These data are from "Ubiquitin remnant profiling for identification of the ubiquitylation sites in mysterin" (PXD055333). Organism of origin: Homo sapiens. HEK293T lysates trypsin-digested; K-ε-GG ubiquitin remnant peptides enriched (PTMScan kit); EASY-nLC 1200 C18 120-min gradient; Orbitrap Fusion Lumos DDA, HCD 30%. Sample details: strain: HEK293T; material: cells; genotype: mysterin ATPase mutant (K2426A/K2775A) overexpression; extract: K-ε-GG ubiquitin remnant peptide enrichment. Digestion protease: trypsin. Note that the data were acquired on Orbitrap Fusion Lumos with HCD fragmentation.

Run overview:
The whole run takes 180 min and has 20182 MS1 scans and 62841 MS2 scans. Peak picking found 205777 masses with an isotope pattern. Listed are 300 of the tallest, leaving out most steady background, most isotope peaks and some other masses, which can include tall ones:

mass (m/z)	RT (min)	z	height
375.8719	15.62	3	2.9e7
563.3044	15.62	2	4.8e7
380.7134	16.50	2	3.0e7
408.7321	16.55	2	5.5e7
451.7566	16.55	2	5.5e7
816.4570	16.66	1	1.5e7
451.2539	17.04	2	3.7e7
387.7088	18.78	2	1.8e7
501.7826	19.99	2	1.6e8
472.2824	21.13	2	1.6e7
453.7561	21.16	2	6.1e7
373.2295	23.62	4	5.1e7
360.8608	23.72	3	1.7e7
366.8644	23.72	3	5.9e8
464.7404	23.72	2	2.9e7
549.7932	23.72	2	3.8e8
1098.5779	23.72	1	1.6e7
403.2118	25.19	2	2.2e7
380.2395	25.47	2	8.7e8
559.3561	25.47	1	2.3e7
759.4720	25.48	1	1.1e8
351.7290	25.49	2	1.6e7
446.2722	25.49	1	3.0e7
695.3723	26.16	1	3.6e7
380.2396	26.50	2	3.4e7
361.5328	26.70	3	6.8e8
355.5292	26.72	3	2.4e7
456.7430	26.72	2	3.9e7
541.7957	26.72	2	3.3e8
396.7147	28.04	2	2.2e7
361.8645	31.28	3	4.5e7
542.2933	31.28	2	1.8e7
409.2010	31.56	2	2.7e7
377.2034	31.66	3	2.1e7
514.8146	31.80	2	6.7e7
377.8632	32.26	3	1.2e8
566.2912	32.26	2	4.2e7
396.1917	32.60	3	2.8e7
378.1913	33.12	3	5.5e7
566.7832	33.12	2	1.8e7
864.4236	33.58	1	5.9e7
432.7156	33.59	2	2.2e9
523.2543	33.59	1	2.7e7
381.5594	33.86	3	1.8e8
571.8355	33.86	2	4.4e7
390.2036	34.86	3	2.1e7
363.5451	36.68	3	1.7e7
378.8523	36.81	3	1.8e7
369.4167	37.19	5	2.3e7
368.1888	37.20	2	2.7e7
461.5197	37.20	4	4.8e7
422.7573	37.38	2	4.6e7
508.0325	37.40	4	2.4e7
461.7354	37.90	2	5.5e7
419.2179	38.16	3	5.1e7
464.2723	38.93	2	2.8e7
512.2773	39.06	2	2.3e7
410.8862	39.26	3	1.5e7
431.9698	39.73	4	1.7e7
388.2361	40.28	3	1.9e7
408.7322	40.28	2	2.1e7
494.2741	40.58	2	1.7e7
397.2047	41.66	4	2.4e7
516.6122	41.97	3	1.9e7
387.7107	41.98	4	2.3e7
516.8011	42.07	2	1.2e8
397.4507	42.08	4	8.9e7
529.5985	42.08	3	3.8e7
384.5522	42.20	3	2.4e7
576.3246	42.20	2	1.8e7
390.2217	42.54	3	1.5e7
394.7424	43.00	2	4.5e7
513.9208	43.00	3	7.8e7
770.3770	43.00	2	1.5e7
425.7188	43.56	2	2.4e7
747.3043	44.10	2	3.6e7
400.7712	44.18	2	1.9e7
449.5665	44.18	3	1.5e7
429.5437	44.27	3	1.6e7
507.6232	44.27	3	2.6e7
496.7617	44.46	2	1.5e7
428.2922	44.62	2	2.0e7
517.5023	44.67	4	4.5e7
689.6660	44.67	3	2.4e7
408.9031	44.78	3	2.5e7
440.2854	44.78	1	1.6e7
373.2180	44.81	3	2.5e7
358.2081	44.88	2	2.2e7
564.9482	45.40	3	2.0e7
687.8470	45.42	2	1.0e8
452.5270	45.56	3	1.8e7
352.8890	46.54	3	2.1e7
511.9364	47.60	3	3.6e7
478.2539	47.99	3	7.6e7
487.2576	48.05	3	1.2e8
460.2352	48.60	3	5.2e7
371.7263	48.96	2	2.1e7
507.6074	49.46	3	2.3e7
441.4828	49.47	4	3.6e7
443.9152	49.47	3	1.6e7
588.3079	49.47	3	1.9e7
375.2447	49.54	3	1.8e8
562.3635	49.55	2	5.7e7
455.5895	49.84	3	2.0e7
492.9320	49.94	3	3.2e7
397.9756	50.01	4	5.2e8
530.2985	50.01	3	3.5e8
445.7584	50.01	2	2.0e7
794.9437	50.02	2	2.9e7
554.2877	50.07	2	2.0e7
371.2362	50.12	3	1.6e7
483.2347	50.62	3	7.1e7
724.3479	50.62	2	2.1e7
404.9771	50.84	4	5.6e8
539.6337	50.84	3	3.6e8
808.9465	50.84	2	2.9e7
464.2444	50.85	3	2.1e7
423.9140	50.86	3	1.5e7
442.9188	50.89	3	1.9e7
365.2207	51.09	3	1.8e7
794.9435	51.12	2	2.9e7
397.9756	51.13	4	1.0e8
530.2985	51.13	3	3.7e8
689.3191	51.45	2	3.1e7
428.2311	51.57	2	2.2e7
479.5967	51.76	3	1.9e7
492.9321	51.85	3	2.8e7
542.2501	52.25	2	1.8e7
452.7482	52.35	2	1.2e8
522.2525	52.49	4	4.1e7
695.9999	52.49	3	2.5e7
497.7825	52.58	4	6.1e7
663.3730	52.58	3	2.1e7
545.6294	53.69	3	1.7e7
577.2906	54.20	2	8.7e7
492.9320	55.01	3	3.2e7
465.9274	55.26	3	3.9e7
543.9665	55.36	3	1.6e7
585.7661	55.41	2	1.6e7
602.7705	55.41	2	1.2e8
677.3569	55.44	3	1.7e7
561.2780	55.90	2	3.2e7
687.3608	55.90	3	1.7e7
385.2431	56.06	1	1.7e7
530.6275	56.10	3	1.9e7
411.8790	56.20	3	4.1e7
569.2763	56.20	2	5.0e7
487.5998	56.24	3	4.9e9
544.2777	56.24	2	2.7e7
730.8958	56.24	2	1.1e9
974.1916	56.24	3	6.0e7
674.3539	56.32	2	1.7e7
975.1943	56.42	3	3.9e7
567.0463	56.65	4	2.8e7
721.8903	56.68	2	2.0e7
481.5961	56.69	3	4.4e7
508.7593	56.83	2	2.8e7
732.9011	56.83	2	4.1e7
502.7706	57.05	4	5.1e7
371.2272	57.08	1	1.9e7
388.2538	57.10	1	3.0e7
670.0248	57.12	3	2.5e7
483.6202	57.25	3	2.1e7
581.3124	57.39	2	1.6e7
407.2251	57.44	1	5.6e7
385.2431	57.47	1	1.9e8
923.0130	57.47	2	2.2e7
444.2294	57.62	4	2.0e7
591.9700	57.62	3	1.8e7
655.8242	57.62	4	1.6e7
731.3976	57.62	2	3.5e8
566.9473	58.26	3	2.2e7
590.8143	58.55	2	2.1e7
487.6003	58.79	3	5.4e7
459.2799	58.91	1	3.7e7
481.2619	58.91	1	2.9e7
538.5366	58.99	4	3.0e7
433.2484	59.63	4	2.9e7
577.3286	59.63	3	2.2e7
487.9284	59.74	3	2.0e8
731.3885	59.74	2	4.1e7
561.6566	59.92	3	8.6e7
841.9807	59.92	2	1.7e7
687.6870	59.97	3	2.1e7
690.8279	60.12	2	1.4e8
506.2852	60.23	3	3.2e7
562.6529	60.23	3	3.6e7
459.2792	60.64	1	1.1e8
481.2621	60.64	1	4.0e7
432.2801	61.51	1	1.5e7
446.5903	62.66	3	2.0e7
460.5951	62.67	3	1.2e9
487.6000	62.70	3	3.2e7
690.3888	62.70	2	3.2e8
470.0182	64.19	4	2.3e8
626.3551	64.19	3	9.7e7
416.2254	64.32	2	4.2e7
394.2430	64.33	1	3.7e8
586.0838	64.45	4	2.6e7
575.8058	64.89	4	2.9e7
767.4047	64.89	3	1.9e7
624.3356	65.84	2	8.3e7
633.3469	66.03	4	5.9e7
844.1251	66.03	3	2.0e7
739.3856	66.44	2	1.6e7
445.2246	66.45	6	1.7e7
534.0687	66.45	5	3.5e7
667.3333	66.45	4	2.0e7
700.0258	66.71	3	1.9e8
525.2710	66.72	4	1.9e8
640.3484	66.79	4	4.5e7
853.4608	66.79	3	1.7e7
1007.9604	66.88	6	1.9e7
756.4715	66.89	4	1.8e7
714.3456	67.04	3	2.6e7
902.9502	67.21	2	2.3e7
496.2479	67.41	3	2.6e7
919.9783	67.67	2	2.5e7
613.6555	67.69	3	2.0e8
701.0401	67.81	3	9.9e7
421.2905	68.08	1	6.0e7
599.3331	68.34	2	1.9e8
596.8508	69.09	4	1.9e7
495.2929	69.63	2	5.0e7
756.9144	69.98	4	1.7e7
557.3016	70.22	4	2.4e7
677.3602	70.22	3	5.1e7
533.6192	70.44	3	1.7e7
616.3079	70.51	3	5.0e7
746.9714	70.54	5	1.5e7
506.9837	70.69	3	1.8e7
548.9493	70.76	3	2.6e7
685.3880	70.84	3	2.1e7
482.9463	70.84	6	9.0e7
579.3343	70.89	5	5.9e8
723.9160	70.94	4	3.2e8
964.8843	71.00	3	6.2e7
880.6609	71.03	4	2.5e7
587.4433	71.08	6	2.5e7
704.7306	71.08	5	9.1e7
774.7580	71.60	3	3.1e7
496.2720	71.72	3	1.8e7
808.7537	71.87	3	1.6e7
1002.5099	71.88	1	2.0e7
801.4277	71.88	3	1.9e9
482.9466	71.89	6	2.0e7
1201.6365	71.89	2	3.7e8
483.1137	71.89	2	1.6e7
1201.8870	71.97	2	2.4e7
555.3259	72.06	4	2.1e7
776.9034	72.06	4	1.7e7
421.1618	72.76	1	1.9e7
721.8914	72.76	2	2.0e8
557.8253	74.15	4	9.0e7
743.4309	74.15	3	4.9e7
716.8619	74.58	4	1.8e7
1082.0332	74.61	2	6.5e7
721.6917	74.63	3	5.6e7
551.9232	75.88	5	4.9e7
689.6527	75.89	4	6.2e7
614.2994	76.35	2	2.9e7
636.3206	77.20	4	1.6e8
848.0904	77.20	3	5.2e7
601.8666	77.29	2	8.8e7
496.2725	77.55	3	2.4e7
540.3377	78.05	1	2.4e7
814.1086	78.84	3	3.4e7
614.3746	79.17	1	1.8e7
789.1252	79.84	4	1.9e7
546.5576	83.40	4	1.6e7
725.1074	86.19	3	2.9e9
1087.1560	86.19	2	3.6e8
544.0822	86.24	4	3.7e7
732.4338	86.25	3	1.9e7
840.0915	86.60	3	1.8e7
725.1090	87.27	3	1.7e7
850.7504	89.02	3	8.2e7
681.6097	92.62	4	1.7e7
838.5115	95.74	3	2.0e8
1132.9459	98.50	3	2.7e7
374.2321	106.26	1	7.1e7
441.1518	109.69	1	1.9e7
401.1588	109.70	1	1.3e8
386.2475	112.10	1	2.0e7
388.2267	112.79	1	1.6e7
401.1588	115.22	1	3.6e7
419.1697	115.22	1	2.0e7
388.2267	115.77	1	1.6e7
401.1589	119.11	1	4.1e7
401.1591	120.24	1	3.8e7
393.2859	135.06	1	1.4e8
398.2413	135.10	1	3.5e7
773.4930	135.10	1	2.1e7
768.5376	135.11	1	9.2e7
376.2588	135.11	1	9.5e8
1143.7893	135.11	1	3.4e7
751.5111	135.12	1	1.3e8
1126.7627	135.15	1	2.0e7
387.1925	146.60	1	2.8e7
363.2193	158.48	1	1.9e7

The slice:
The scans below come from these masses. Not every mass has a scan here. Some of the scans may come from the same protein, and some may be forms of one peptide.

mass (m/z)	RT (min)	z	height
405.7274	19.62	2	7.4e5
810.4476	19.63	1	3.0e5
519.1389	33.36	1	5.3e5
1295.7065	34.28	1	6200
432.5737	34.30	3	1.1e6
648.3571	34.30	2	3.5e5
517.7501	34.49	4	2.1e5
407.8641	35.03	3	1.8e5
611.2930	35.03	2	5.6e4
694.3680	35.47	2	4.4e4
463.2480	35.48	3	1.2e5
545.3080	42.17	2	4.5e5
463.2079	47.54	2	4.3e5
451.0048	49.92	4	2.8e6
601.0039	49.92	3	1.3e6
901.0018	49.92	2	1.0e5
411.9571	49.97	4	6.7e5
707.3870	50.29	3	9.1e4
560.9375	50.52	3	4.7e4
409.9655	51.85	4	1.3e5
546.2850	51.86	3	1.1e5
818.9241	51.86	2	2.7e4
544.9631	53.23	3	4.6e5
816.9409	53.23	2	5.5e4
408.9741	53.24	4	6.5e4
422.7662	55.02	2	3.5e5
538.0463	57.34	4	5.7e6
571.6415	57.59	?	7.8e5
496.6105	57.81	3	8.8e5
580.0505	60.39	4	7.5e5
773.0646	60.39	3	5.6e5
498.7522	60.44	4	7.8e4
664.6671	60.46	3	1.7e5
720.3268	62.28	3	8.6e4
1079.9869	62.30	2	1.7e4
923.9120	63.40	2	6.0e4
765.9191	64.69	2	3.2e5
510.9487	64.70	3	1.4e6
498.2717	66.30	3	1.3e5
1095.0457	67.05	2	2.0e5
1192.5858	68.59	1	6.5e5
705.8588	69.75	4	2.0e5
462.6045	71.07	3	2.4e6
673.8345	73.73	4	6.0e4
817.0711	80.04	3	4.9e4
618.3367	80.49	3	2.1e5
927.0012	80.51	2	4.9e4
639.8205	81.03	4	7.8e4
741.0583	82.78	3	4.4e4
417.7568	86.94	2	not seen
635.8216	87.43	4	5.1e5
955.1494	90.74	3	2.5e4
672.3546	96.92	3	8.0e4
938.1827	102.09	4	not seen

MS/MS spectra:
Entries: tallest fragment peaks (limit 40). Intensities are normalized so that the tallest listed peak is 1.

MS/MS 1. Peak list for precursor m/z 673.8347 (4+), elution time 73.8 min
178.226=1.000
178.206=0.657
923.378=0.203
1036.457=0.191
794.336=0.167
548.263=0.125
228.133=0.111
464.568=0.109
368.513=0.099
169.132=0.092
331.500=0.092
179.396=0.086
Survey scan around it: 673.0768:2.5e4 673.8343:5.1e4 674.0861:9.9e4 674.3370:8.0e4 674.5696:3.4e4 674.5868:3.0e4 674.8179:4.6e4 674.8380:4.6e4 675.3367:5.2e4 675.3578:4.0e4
Peaks accounted for: 548.263 -> y5, 794.336 -> y7, 923.378 -> y8, 1036.457 -> y9, 228.133 -> b2
Possible sequences: {"LNVTEQEK(gg)IDKLMIEMDGTENK": "30%", "LNVTEQEKIDK(gg)LMIEMDGTENK": "30%"}
The fragments leave the site open.

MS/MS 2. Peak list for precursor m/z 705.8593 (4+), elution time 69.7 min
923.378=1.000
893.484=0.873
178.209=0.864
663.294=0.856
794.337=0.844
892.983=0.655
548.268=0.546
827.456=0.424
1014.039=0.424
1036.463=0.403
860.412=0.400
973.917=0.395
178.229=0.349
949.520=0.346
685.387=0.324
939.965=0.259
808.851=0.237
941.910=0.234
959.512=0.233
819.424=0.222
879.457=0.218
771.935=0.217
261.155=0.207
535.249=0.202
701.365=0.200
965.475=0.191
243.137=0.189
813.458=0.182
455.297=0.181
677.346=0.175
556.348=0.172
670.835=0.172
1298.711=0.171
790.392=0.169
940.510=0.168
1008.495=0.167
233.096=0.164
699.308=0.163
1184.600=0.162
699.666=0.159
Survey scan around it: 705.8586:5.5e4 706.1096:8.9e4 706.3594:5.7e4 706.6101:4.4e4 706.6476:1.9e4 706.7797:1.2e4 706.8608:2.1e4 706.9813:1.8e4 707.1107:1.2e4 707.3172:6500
Peaks accounted for: 261.155 -> y2, 548.268 -> y5, 663.294 -> y6, 794.337 -> y7, 923.378 -> y8, 1036.463 -> y9, 939.965 -> y15^2+, 860.412 -> y21^3+, 455.297 -> b4, 556.348 -> b5, 685.387 -> b6, 813.458 -> b7, 1298.711 -> b11, 827.456 -> b13^2+, 892.983 -> b14^2+, 949.520 -> b15^2+, 1014.039 -> b16^2+, 940.510 -> b15-H2O^2+, 701.365 -> parent-H2O^4+, 893.484 -> b14^2+ 13C
Possible sequences: {"KLNVTEQEKIDK(gg)LMIEMDGTENK": "65%", "KLNVTEQEK(gg)IDKLMIEMDGTENK": "35%"}
The fragments leave the site open.

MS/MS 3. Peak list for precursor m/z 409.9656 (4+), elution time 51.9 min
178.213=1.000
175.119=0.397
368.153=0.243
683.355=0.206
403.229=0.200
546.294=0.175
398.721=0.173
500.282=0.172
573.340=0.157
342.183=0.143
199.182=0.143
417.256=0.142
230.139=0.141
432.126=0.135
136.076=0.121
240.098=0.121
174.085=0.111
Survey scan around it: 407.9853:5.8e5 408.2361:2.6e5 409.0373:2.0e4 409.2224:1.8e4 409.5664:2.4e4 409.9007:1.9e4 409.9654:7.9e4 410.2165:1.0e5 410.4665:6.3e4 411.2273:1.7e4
Peaks accounted for: 175.119 -> y1, 417.256 -> y2, 546.294 -> y3, 683.355 -> y4, 342.183 -> y4^2+, 398.721 -> y5^2+, 240.098 -> b2-NH3, 368.153 -> b3-H2O
Possible sequences: {"QQELDNLLHEK(gg)R": "90%"}

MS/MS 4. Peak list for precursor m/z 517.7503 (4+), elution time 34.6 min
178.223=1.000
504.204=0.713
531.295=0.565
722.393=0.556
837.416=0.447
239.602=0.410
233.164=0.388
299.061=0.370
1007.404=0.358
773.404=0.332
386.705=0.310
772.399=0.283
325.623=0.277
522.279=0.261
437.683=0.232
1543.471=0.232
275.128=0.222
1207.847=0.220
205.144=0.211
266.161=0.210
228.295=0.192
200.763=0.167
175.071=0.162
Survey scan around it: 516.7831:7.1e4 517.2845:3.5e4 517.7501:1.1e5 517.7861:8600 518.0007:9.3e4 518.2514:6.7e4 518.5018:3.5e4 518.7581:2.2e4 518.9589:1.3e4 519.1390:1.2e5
Peaks accounted for: 522.279 -> y4, 722.393 -> y6, 531.295 -> y8^2+, 325.623 -> b6^2+, 1007.404 -> b9, 504.204 -> b9^2+, 266.161 -> y2-H2O, 437.683 -> b8-H2O^2+
Possible sequences: {"HC(cam)AHGSLEDPK(gg)SITHHK": "90%"}

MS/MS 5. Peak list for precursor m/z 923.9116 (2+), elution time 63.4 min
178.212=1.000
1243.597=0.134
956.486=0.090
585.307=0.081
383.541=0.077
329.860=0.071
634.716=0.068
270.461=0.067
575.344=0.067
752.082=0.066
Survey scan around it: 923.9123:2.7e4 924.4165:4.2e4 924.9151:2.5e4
Peaks accounted for: 585.307 -> y4, 956.486 -> y6, 1243.597 -> y9
Possible sequences: {"MDLDEDTAEK(gg)FYQK": "60%"}

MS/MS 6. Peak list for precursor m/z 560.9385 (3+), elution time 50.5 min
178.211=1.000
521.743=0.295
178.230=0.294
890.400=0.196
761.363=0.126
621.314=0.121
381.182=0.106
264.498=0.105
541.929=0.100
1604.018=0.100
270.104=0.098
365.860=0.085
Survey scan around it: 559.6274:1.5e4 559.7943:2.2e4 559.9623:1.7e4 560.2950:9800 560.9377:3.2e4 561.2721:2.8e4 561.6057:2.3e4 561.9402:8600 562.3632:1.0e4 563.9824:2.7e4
Peaks accounted for: 761.363 -> y6, 381.182 -> y6^2+, 890.400 -> y7
Possible sequences: {"K(gg)SNFSLEDFQHSK": "60%"}

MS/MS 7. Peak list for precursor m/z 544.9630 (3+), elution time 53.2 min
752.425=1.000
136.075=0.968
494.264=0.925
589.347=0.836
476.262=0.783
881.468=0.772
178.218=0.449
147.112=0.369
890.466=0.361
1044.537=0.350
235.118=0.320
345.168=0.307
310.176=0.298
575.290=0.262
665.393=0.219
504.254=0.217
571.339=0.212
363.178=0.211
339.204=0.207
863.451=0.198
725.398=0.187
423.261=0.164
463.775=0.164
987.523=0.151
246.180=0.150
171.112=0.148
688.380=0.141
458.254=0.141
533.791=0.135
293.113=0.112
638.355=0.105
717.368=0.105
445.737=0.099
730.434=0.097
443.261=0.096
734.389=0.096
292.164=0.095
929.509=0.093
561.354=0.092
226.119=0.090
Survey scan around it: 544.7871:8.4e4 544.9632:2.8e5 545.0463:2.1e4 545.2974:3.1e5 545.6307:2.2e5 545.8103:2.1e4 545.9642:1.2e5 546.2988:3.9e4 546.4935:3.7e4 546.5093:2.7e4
Peaks accounted for: 147.112 -> y1, 310.176 -> y2, 423.261 -> y3, 665.393 -> y4, 752.425 -> y5, 1044.537 -> y7, 235.118 -> b2, 363.178 -> b3, 476.262 -> b4, 589.347 -> b5, 292.164 -> y2-H2O, 345.168 -> b3-H2O, 458.254 -> b4-H2O, 571.339 -> b5-H2O, 734.389 -> b6-H2O, 863.451 -> b7-H2O, 561.354 -> a5, 226.119 -> PQ internal, 293.113 -> YE internal, 339.204 -> PQL internal, 443.261 -> SK(gg)L internal, 136.075 -> immonium Y
Possible sequences: {"HPQLLYESK(gg)LYK": "99%"}

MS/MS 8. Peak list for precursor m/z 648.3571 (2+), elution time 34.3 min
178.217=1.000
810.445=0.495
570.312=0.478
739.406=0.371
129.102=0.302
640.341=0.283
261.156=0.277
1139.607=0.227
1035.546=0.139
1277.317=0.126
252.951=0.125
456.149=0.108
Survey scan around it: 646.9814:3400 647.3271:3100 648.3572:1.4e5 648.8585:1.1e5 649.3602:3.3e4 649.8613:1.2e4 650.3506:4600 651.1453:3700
Peaks accounted for: 261.156 -> y2, 640.341 -> y5, 739.406 -> y6, 810.445 -> y7, 1139.607 -> y9, 570.312 -> y9^2+, 1035.546 -> b9, 129.102 -> a2
Possible sequences: {"GVSK(gg)AVEHINK": "99%"}

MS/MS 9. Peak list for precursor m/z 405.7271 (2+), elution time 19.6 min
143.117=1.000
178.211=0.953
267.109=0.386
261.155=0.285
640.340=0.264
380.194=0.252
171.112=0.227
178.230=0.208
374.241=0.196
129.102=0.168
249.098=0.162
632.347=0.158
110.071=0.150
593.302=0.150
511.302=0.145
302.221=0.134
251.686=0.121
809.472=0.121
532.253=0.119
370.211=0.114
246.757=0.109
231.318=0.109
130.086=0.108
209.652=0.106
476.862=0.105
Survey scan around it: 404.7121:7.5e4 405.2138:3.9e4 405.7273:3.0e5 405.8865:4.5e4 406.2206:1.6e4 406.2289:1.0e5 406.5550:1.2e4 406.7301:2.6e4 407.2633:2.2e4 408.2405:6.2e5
Peaks accounted for: 261.155 -> y2, 374.241 -> y3, 511.302 -> y4, 640.340 -> y5, 370.211 -> y6^2+, 171.112 -> b2, 129.102 -> y1-H2O, 130.086 -> y1-NH3, 143.117 -> a2, 249.098 -> EH-H2O internal, 267.109 -> EH internal, 380.194 -> EHI internal, 110.071 -> immonium H
Possible sequences: {"AVEHINK": "98%"}

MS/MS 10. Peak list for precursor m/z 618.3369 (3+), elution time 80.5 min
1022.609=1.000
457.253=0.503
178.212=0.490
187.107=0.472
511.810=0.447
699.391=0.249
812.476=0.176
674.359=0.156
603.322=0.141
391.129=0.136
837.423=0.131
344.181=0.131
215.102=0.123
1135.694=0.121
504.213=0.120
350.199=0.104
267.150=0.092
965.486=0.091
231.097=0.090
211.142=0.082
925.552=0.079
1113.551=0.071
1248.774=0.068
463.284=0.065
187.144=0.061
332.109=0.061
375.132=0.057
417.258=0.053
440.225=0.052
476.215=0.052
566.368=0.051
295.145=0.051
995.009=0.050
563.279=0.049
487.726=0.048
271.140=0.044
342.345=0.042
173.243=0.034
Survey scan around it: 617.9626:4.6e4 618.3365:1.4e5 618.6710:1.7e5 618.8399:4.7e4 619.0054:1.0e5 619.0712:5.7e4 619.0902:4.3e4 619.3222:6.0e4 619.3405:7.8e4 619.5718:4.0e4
Peaks accounted for: 457.253 -> y4, 699.391 -> y5, 350.199 -> y5^2+, 812.476 -> y6, 925.552 -> y7, 463.284 -> y7^2+, 1022.609 -> y8, 511.810 -> y8^2+, 1135.694 -> y9, 1248.774 -> y10, 215.102 -> b2, 375.132 -> b3, 440.225 -> y4-NH3, 187.107 -> a2, 211.142 -> LP internal, 231.097 -> TE internal, 344.181 -> TEL internal, 391.129 -> C(cam)TE internal, 504.213 -> C(cam)TEL internal, 566.368 -> PLIK(gg) internal
Possible sequences: {"DVC(cam)TELLPLIK(gg)PQGR": "99%"}

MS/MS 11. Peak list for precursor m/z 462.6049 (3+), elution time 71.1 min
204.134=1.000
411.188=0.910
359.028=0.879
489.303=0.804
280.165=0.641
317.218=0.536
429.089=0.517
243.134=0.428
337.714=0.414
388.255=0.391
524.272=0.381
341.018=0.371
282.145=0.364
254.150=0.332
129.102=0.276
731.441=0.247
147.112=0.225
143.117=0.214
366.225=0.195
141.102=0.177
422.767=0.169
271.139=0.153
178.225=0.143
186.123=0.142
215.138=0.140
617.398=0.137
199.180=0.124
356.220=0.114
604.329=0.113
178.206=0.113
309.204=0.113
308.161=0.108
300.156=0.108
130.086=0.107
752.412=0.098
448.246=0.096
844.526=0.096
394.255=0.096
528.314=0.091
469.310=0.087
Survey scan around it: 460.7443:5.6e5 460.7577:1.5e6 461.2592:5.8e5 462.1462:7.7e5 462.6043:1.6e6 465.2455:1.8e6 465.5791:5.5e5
Peaks accounted for: 147.112 -> y1, 204.134 -> y2, 317.218 -> y3, 388.255 -> y4, 489.303 -> y5, 731.441 -> y6, 366.225 -> y6^2+, 844.526 -> y7, 422.767 -> y7^2+, 300.156 -> b3, 129.102 -> y1-H2O, 130.086 -> y1-NH3, 186.123 -> y2-H2O, 282.145 -> b3-H2O, 411.188 -> b4-H2O, 524.272 -> b5-H2O, 215.138 -> LE-CO internal, 243.134 -> LE internal, 356.220 -> LEL internal, 469.310 -> LLK(gg) internal, 528.314 -> LK(gg)TA internal
Possible sequences: {"EGLELLK(gg)TAIGK": "99%"}

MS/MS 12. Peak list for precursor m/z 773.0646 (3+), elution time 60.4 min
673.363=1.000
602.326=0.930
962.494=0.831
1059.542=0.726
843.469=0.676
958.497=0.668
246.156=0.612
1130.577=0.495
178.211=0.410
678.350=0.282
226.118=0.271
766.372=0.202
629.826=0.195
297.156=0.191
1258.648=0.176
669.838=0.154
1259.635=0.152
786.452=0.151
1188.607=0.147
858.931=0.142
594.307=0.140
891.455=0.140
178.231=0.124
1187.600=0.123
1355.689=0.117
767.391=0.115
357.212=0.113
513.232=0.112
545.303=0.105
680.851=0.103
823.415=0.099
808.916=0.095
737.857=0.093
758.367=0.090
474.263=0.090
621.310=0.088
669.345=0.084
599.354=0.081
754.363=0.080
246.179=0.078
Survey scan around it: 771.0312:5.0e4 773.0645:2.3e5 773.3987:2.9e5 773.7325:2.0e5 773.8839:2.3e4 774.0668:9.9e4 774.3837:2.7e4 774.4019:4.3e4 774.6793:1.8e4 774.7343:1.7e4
Peaks accounted for: 246.156 -> y2, 474.263 -> y4, 545.303 -> y5, 602.326 -> y6, 673.363 -> y7, 786.452 -> y8, 843.469 -> y9, 958.497 -> y10, 1130.577 -> y12, 1355.689 -> y14, 678.350 -> y14^2+, 357.212 -> b3, 599.354 -> b4, 891.455 -> b6, 962.494 -> b7, 1059.542 -> b8, 1187.600 -> b9, 594.307 -> b9^2+, 1258.648 -> b10, 629.826 -> b10^2+, 737.857 -> b12^2+, 766.372 -> b13^2+, 669.345 -> y14-H2O^2+, 669.838 -> y14-NH3^2+, 621.310 -> b10-NH3^2+, 767.391 -> parent-NH3^3+, 226.118 -> PQ internal, 297.156 -> APQ internal, 513.232 -> PQATD internal, 1188.607 -> b9 13C
Possible sequences: {"KEVK(gg)YEAPQATDGLAGALDAR": "85%", "K(gg)EVKYEAPQATDGLAGALDAR": "15%"}
The fragments leave the site open.

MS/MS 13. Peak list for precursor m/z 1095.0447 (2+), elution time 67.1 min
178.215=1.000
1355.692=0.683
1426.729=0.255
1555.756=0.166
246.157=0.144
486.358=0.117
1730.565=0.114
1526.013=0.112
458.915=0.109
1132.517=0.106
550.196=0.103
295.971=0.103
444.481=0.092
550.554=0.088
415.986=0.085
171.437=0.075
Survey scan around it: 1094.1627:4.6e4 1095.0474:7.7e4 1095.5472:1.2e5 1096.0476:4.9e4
Peaks accounted for: 246.157 -> y2, 1355.692 -> y14, 1426.729 -> y15, 1555.756 -> y16
Possible sequences: {"EVK(gg)YEAPQATDGLAGALDAR": "60%"}

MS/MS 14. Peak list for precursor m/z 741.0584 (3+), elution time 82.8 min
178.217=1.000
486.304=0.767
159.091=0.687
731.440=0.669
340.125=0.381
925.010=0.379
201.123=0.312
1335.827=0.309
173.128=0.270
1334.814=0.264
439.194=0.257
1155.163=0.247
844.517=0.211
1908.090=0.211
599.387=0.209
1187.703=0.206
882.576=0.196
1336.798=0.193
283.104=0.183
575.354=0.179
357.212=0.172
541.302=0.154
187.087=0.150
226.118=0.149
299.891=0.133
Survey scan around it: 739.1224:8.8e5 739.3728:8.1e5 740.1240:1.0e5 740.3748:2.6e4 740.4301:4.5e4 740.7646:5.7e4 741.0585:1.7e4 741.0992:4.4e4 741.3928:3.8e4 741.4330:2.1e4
Peaks accounted for: 575.354 -> y5, 731.440 -> y7, 844.517 -> y8, 1187.703 -> y10, 925.010 -> y17^2+, 357.212 -> y7-H2O^2+, 159.091 -> immonium W
Possible sequences: {"EGWPSSAYGVTK(gg)IGVTVLSR": "90%"}

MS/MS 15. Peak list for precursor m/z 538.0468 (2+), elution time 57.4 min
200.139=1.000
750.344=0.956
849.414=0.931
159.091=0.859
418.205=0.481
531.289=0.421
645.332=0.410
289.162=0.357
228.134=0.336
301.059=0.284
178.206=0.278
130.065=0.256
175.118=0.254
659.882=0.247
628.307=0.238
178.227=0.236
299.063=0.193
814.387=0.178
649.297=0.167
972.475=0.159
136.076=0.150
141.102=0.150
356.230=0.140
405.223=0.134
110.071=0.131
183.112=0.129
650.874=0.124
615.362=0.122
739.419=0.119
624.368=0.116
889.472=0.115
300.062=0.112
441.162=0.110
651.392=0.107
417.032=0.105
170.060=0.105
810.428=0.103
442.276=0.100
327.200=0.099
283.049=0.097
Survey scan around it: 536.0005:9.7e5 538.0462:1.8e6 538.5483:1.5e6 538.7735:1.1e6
Peaks accounted for: no ion series assigned
Possible sequences: no reliable match

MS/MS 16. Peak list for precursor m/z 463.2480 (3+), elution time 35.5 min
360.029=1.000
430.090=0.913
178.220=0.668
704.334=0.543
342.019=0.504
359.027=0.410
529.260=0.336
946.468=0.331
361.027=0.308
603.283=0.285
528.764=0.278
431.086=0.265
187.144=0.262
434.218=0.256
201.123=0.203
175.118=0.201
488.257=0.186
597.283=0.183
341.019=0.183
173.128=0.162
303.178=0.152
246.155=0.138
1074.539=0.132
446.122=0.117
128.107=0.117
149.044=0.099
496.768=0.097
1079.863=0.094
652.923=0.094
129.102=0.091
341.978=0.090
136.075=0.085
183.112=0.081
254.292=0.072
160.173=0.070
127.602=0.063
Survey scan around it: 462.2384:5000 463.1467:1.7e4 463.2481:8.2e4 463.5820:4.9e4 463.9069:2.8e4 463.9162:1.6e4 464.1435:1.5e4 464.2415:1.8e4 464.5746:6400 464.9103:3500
Peaks accounted for: 175.118 -> y1, 246.155 -> y2, 488.257 -> y4, 603.283 -> y5, 704.334 -> y6, 946.468 -> y7, 201.123 -> b2, 528.764 -> y8-H2O^2+, 183.112 -> b2-H2O, 173.128 -> a2
Possible sequences: {"VTIQK(gg)TDNQAR": "99%"}

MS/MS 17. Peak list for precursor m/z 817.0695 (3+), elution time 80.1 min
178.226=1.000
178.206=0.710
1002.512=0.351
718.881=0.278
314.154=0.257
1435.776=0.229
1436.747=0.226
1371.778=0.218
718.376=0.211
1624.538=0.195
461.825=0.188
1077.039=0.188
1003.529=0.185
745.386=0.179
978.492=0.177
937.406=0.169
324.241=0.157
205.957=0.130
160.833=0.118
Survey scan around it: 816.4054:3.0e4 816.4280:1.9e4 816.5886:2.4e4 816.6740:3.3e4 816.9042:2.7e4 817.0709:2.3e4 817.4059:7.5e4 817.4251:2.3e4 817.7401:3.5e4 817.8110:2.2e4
Peaks accounted for: no ion series assigned
Possible sequences: no peptide assigned

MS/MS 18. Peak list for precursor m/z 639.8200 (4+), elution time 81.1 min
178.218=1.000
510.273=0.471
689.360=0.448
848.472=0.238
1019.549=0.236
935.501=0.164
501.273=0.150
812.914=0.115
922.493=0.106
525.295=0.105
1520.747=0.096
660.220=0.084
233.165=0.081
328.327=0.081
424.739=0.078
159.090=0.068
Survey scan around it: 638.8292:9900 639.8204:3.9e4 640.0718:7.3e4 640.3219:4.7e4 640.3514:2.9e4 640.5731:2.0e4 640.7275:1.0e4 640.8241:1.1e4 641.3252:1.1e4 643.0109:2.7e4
Peaks accounted for: 501.273 -> y4, 848.472 -> y7, 424.739 -> y7^2+, 935.501 -> y8, 689.360 -> b5, 1520.747 -> y13-H2O
Possible sequences: {"K(gg)GLEFPMTDLDM(ox)LSPIHTPQR": "35%", "K(gg)GLEFPM(ox)TDLDMLSPIHTPQR": "25%"}
The fragments leave the site open.

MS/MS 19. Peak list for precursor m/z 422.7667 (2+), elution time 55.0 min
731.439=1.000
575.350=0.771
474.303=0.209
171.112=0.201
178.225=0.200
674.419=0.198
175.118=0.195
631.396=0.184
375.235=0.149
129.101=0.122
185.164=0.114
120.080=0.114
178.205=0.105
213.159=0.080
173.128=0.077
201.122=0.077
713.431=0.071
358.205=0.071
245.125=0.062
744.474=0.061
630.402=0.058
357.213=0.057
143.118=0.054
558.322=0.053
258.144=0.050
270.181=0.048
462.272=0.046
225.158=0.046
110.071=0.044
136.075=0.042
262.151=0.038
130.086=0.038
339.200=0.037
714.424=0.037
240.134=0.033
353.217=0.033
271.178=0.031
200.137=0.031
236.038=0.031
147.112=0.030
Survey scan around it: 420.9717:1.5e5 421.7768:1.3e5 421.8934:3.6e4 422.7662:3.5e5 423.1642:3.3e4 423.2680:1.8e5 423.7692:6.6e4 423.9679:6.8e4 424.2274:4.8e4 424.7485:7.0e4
Peaks accounted for: 175.118 -> y1, 262.151 -> y2, 375.235 -> y3, 474.303 -> y4, 575.350 -> y5, 674.419 -> y6, 731.439 -> y7, 171.112 -> b2, 270.181 -> b3, 245.125 -> y2-NH3, 358.205 -> y3-NH3, 558.322 -> y5-NH3, 713.431 -> y7-H2O, 353.217 -> b4-H2O, 143.118 -> a2, 173.128 -> VT-CO internal, 185.164 -> VL-CO internal, 201.122 -> VT internal, 213.159 -> VL internal, 240.134 -> GVT-H2O internal, 258.144 -> GVT internal, 357.213 -> GVTV internal
Possible sequences: {"IGVTVLSR": "75%", "LGVTVLSR": "20%"}
These differ only by I and L, which have the same mass.

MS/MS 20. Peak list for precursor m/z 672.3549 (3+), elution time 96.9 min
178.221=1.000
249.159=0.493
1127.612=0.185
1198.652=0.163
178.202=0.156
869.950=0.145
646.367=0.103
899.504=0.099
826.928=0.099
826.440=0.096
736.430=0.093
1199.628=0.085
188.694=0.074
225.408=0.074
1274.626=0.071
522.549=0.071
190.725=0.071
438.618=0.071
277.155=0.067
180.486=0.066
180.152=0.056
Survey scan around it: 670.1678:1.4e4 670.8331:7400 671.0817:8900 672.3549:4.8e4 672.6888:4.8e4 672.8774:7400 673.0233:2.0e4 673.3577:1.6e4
Peaks accounted for: 736.430 -> y5, 899.504 -> y6, 1127.612 -> y8, 1198.652 -> y9, 826.440 -> y13^2+, 869.950 -> y14^2+, 277.155 -> b2, 249.159 -> a2
Possible sequences: {"YISPDQLADLYK(gg)SFIK": "85%", "YISPDQLADLYKSFIK(gg)": "5%"}
The fragments leave the site open.

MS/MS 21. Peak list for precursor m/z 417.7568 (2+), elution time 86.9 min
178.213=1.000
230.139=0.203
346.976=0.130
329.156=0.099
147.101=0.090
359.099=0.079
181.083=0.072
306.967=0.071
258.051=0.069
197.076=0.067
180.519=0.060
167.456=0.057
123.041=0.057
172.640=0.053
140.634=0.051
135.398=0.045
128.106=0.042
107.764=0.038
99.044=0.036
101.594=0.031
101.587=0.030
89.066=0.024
Peaks accounted for: no ion series assigned
Possible sequences: no peptide assigned

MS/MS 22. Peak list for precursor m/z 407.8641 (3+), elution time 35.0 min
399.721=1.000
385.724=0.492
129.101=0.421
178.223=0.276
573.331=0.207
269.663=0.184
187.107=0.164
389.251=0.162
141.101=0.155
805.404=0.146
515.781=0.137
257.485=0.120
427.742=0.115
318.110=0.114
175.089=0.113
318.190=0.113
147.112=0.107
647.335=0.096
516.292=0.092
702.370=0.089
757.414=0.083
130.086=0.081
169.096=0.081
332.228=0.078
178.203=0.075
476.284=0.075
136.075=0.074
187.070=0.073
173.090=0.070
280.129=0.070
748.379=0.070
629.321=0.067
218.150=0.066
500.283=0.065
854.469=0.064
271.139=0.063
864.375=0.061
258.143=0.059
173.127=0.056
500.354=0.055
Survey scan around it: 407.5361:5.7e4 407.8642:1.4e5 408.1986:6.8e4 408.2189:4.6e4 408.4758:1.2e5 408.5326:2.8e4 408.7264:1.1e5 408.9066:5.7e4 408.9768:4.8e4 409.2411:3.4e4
Peaks accounted for: 147.112 -> y1, 389.251 -> y2, 647.335 -> y4, 805.404 -> y6, 318.110 -> b3, 129.101 -> y1-H2O, 130.086 -> y1-NH3, 500.283 -> y3-H2O, 629.321 -> y4-H2O, 175.089 -> a2
Possible sequences: {"MADVSAEEK(gg)K": "99%"}

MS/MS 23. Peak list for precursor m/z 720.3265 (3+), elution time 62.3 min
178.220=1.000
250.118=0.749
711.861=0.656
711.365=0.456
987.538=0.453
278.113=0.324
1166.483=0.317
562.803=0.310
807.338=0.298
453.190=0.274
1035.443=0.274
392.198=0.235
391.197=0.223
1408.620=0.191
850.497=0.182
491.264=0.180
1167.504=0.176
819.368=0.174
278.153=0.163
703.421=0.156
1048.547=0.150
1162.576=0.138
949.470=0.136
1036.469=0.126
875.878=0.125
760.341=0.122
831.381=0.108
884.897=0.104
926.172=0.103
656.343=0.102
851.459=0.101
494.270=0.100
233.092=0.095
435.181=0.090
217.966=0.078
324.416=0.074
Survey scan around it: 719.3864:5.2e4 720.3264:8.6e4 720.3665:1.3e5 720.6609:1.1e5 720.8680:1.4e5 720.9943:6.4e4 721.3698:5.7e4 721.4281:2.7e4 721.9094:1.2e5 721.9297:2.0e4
Peaks accounted for: 807.338 -> y7, 1035.443 -> y9, 1166.483 -> y10, 1408.620 -> y11, 819.368 -> y13^2+, 884.897 -> y14^2+, 278.113 -> b2, 391.197 -> b3, 760.341 -> y12-NH3^2+, 875.878 -> y14-H2O^2+, 250.118 -> a2
Possible sequences: {"NYIMTQK(gg)MDLDEDTAEK": "90%"}
Likely co-fragmented peptide: EWHHFLVVNMK (2+, m/z 720.37): 278.153 -> y2, 392.198 -> y3, 453.190 -> b3, 491.264 -> y4, 949.470 -> b7, 987.538 -> y8, 1162.576 -> b9

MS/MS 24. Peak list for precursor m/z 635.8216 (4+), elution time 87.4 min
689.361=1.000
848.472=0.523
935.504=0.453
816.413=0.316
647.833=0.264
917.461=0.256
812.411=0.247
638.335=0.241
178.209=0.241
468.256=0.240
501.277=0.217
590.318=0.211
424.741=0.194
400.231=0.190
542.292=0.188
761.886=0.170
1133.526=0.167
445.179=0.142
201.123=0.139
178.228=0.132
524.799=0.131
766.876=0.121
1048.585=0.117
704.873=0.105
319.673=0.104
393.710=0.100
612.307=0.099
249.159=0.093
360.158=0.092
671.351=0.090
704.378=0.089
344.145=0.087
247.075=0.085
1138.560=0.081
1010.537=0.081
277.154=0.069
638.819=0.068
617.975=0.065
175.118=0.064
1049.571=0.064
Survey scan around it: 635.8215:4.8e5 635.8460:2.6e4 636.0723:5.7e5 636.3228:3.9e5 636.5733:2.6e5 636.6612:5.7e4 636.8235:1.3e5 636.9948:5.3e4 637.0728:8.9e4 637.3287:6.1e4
Peaks accounted for: 175.118 -> y1, 400.231 -> y3, 501.277 -> y4, 638.335 -> y5, 319.673 -> y5^2+, 848.472 -> y7, 424.741 -> y7^2+, 935.504 -> y8, 468.256 -> y8^2+, 1048.585 -> y9, 524.799 -> y9^2+, 590.318 -> y10^2+, 647.833 -> y11^2+, 704.378 -> y12^2+, 761.886 -> y13^2+, 812.411 -> y14^2+, 617.975 -> y16^3+, 542.292 -> b4, 689.361 -> b5, 393.710 -> b6^2+, 917.461 -> b7, 1133.526 -> b9, 638.819 -> y11-H2O^2+, 671.351 -> b5-H2O, 201.123 -> LS internal, 247.075 -> DM internal, 344.145 -> DLD internal, 360.158 -> LDM internal, 704.873 -> y12^2+ 13C
Possible sequences: {"K(gg)GLEFPMTDLDMLSPIHTPQR": "99%"}

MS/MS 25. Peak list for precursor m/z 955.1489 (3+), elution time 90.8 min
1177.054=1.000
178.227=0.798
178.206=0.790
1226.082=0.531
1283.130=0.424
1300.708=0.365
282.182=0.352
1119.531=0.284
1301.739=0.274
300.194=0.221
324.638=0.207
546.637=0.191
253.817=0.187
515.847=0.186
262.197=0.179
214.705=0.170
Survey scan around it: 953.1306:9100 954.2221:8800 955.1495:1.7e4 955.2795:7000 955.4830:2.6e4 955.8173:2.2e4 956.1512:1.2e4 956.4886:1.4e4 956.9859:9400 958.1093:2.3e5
Peaks accounted for: 1300.708 -> y10, 1226.082 -> y19^2+, 300.194 -> b3, 282.182 -> b3-H2O
Possible sequences: {"LSVLVDEFC(cam)SEFHPNPDVLK(gg)IYK": "50%", "LSVLVDEFC(cam)SEFHPNPDVLKIYK(gg)": "10%"}
The fragments leave the site open.

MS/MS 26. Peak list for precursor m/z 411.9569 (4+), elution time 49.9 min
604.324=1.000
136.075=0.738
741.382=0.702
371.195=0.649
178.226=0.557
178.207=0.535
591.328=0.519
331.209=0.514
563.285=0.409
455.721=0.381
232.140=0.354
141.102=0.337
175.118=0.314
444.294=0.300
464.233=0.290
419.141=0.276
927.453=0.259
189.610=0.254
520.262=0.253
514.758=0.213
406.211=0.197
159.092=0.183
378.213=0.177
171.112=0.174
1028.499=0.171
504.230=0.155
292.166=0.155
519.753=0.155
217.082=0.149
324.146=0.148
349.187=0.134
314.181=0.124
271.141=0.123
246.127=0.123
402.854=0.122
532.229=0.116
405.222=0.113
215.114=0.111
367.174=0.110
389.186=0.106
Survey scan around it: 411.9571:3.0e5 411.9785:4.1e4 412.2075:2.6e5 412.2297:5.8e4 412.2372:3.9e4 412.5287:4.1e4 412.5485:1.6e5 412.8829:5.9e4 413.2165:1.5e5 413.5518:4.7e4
Peaks accounted for: 175.118 -> y1, 232.140 -> y2, 331.209 -> y3, 444.294 -> y4, 604.324 -> y5, 741.382 -> y6, 371.195 -> y6^2+, 927.453 -> y7, 464.233 -> y7^2+, 514.758 -> y8^2+, 563.285 -> y9^2+, 406.211 -> b2, 215.114 -> y2-NH3, 314.181 -> y3-NH3, 455.721 -> y7-NH3^2+, 389.186 -> b2-NH3, 378.213 -> a2, 324.146 -> WH internal, 136.075 -> immonium Y, 159.092 -> immonium W
Possible sequences: {"K(gg)YNPTWHC(cam)IVGR": "99%"}

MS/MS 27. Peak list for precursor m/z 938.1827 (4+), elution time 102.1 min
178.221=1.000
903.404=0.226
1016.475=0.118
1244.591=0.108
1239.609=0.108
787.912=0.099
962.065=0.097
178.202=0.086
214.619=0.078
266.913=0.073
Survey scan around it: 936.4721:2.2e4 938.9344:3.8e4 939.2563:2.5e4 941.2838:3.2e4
Peaks accounted for: 903.404 -> y8, 1016.475 -> y9, 1244.591 -> b11
Possible sequences: {"IEK(gg)ATDGSLQSEDWALNMEIC(cam)DIINETEEGPK": "60%"}

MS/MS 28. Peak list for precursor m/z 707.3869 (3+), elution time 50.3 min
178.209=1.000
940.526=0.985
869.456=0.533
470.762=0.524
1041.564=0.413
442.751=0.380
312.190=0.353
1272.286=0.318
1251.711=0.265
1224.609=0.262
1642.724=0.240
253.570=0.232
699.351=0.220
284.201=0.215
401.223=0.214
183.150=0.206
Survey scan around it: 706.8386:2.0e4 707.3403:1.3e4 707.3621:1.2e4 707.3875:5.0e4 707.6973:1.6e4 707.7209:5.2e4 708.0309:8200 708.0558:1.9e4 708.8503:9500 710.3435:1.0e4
Peaks accounted for: 940.526 -> y9, 470.762 -> y9^2+, 1041.564 -> y10, 1251.711 -> y12, 869.456 -> b7
Possible sequences: {"LK(gg)EQGQAPITPQQGQALAK": "60%"}

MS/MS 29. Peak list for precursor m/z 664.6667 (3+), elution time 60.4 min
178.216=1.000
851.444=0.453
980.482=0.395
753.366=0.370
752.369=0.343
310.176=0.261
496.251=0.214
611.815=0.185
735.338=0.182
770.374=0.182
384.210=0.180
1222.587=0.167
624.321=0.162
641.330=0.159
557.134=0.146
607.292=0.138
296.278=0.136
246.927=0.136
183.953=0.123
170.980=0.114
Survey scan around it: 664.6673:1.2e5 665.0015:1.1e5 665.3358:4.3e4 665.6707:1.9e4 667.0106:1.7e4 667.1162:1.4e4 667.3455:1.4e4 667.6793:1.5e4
Peaks accounted for: 310.176 -> y2, 496.251 -> y3, 624.321 -> y4, 752.369 -> y5, 851.444 -> y6, 980.482 -> y7, 611.815 -> y8^2+, 641.330 -> b5, 770.374 -> b6, 607.292 -> y4-NH3, 735.338 -> y5-NH3
Possible sequences: {"KTYFTEK(gg)EVQQWYK": "99%"}

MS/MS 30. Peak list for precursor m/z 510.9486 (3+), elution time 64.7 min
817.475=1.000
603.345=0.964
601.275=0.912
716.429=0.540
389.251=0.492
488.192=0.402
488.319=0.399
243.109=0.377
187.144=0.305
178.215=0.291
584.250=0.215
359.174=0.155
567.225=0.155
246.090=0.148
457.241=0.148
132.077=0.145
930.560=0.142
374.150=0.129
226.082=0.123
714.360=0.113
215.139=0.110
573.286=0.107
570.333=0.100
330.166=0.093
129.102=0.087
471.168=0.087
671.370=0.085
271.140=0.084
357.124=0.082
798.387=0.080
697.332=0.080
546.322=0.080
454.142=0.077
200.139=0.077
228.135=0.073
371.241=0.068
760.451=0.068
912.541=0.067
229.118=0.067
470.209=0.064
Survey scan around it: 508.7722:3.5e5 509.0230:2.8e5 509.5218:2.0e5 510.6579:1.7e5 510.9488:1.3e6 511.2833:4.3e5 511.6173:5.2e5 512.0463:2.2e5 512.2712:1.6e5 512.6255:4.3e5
Peaks accounted for: 389.251 -> y2, 488.319 -> y3, 603.345 -> y4, 716.429 -> y5, 817.475 -> y6, 930.560 -> y7, 243.109 -> b2, 374.150 -> b3, 488.192 -> b4, 601.275 -> b5, 714.360 -> b6, 129.102 -> y1-H2O, 371.241 -> y2-H2O, 226.082 -> b2-NH3, 357.124 -> b3-NH3, 471.168 -> b4-NH3, 584.250 -> b5-NH3, 697.332 -> b6-NH3, 798.387 -> b7-NH3, 187.144 -> LT-CO internal, 200.139 -> NL-CO internal, 215.139 -> LT internal, 228.135 -> NL internal, 229.118 -> LD internal, 246.090 -> MN internal, 330.166 -> TLD internal, 359.174 -> MNL internal, 457.241 -> DVK(gg) internal
Possible sequences: {"NQMNLLTLDVK(gg)K": "98%"}

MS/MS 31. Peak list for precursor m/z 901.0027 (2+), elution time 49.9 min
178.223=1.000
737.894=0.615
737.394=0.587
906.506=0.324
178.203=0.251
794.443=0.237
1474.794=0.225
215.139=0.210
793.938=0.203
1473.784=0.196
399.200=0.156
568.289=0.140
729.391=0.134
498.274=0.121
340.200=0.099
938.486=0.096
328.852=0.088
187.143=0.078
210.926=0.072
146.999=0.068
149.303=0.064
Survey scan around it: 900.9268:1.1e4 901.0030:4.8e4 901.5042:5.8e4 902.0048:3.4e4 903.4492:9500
Peaks accounted for: 399.200 -> y3, 906.506 -> y8, 1473.784 -> y12, 737.394 -> y12^2+, 793.938 -> y13^2+, 215.139 -> b2, 187.143 -> a2, 737.894 -> y12^2+ 13C, 794.443 -> y13^2+ 13C, 1474.794 -> y12 13C
Possible sequences: {"TILPK(gg)NNPPTIVHDK": "90%"}

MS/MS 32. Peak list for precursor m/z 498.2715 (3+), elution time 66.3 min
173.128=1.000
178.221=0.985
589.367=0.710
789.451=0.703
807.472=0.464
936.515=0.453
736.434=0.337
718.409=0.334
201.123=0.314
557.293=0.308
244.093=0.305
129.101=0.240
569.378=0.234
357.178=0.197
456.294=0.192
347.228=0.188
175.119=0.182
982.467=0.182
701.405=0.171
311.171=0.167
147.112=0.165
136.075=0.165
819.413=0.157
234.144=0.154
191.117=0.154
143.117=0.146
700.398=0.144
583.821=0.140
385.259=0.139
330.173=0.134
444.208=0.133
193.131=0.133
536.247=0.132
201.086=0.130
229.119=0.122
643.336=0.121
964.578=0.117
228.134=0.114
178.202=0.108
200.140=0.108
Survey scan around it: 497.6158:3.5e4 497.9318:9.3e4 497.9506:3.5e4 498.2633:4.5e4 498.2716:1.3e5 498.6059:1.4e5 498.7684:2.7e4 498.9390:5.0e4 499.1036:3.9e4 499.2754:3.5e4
Peaks accounted for: 147.112 -> y1, 589.367 -> y4, 718.409 -> y5, 789.451 -> y6, 936.515 -> y7, 201.123 -> b2, 444.208 -> b4, 557.293 -> b5, 129.101 -> y1-H2O, 700.398 -> y5-H2O, 173.128 -> a2, 200.140 -> NI-CO internal, 201.086 -> AE internal, 228.134 -> NI internal, 244.093 -> EN internal, 357.178 -> LEN internal
Possible sequences: {"SLENIFAESK(gg)IK": "98%"}

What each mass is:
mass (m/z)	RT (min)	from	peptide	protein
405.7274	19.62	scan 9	AVEHINK	ENO1
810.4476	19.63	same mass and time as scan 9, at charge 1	AVEHINK	ENO1
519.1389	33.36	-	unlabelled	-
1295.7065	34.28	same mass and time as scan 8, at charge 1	GVSK(gg)AVEHINK	ENO1
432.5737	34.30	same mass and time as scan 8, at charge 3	GVSK(gg)AVEHINK	ENO1
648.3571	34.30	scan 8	GVSK(gg)AVEHINK	ENO1
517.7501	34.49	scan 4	HC(cam)AHGSLEDPK(gg)SITHHK	UBAC1
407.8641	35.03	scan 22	MADVSAEEK(gg)K	UBAC1
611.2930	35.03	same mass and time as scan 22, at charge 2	MADVSAEEK(gg)K	UBAC1
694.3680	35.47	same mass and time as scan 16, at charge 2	VTIQK(gg)TDNQAR	HSD17B7
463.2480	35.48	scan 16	VTIQK(gg)TDNQAR	HSD17B7
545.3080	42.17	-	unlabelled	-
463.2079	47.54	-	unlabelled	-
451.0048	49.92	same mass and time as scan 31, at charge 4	TILPK(gg)NNPPTIVHDK	TOM1
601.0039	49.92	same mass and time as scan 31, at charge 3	TILPK(gg)NNPPTIVHDK	TOM1
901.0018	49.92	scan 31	TILPK(gg)NNPPTIVHDK	TOM1
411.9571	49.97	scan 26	K(gg)YNPTWHC(cam)IVGR	DYNLL1 (or a close relative)
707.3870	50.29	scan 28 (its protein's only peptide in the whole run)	LK(gg)EQGQAPITPQQGQALAK (uncertain)	RHOG, if the peptide is right (rests on one peptide)
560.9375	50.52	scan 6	K(gg)SNFSLEDFQHSK (uncertain)	HSD17B7, if the peptide is right
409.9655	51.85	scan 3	QQELDNLLHEK(gg)R	TBL3
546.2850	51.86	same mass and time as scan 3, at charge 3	QQELDNLLHEK(gg)R	TBL3
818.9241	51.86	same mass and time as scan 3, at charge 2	QQELDNLLHEK(gg)R	TBL3
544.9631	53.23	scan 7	HPQLLYESK(gg)LYK	CSNK1A1
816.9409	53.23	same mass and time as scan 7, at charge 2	HPQLLYESK(gg)LYK	CSNK1A1
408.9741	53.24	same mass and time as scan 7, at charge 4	HPQLLYESK(gg)LYK	CSNK1A1
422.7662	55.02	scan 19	IGVTVLSR (I or L uncertain)	CBR1 (or a close relative)
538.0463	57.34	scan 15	unlabelled	-
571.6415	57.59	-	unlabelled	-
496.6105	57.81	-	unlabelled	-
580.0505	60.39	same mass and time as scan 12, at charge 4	KEVK(gg)YEAPQATDGLAGALDAR (site uncertain)	TOM1
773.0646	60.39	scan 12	KEVK(gg)YEAPQATDGLAGALDAR (site uncertain)	TOM1
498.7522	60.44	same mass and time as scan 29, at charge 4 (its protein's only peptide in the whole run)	KTYFTEK(gg)EVQQWYK	NCS1 (rests on one peptide)
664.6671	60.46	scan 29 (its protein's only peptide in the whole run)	KTYFTEK(gg)EVQQWYK	NCS1 (rests on one peptide)
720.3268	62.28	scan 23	NYIMTQK(gg)MDLDEDTAEK	HSD17B7
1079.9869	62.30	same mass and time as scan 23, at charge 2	NYIMTQK(gg)MDLDEDTAEK	HSD17B7
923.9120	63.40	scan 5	MDLDEDTAEK(gg)FYQK (uncertain)	HSD17B7, if the peptide is right
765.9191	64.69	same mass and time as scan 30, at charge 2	NQMNLLTLDVK(gg)K	MFN1
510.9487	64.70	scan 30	NQMNLLTLDVK(gg)K	MFN1
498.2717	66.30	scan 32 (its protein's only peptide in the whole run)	SLENIFAESK(gg)IK	KIF14 (rests on one peptide)
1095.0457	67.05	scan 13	EVK(gg)YEAPQATDGLAGALDAR (uncertain)	TOM1, if the peptide is right
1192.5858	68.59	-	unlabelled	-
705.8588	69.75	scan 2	KLNVTEQEKIDK(gg)LMIEMDGTENK (site uncertain)	ENO1
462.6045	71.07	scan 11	EGLELLK(gg)TAIGK	ENO1
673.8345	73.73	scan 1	LNVTEQEK(gg)IDKLMIEMDGTENK (only a guess)	ENO1, if the peptide is right
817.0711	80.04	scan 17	unlabelled	-
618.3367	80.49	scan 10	DVC(cam)TELLPLIK(gg)PQGR	CBR1
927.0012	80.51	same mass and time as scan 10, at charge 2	DVC(cam)TELLPLIK(gg)PQGR	CBR1
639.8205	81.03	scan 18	K(gg)GLEFPMTDLDM(ox)LSPIHTPQR (only a guess)	TOM1, if the peptide is right
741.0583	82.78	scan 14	EGWPSSAYGVTK(gg)IGVTVLSR	CBR1
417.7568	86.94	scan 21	unlabelled	-
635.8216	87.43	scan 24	K(gg)GLEFPMTDLDMLSPIHTPQR	TOM1
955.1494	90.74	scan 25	LSVLVDEFC(cam)SEFHPNPDVLK(gg)IYK (only a guess)	MFN1, if the peptide is right
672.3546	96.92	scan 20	YISPDQLADLYK(gg)SFIK (site uncertain)	ENO1
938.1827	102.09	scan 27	IEK(gg)ATDGSLQSEDWALNMEIC(cam)DIINETEEGPK (uncertain)	TOM1, if the peptide is right

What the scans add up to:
- Scans 2, 8, 9, 11 and 20: 5 peptides of Alpha-enolase (ENO1, P06733). These scans cover residues 61-71, 81-103, 222-233 and 270-285 of its 434 residues. Scan 1 may belong here too.
- Scans 4 and 22: 2 peptides of Ubiquitin-associated domain-containing protein 1 (UBAC1, Q9BSL1). These scans cover residues 46-62 and 103-112 of its 405 residues.
- Scans 10, 14 and 19: 3 peptides of Carbonyl reductase [NADPH] 1 (CBR1, P16152). These scans cover residues 120-134 and 187-206 of its 277 residues. 1 of the peptides could also come from a close relative.
- Scans 12, 24 and 31: 3 peptides of Target of Myb1 membrane trafficking protein (TOM1, O60784). These scans cover residues 102-116, 147-167 and 382-402 of its 492 residues. Scans 13, 18 and 27 may belong here too.
- Scans 16 and 23: 2 peptides of 3-keto-steroid reductase/17-beta-hydroxysteroid dehydrogenase 7 (HSD17B7, P56937). These scans cover residues 295-311 and 325-335 of its 341 residues. Scans 5 and 6 may belong here too.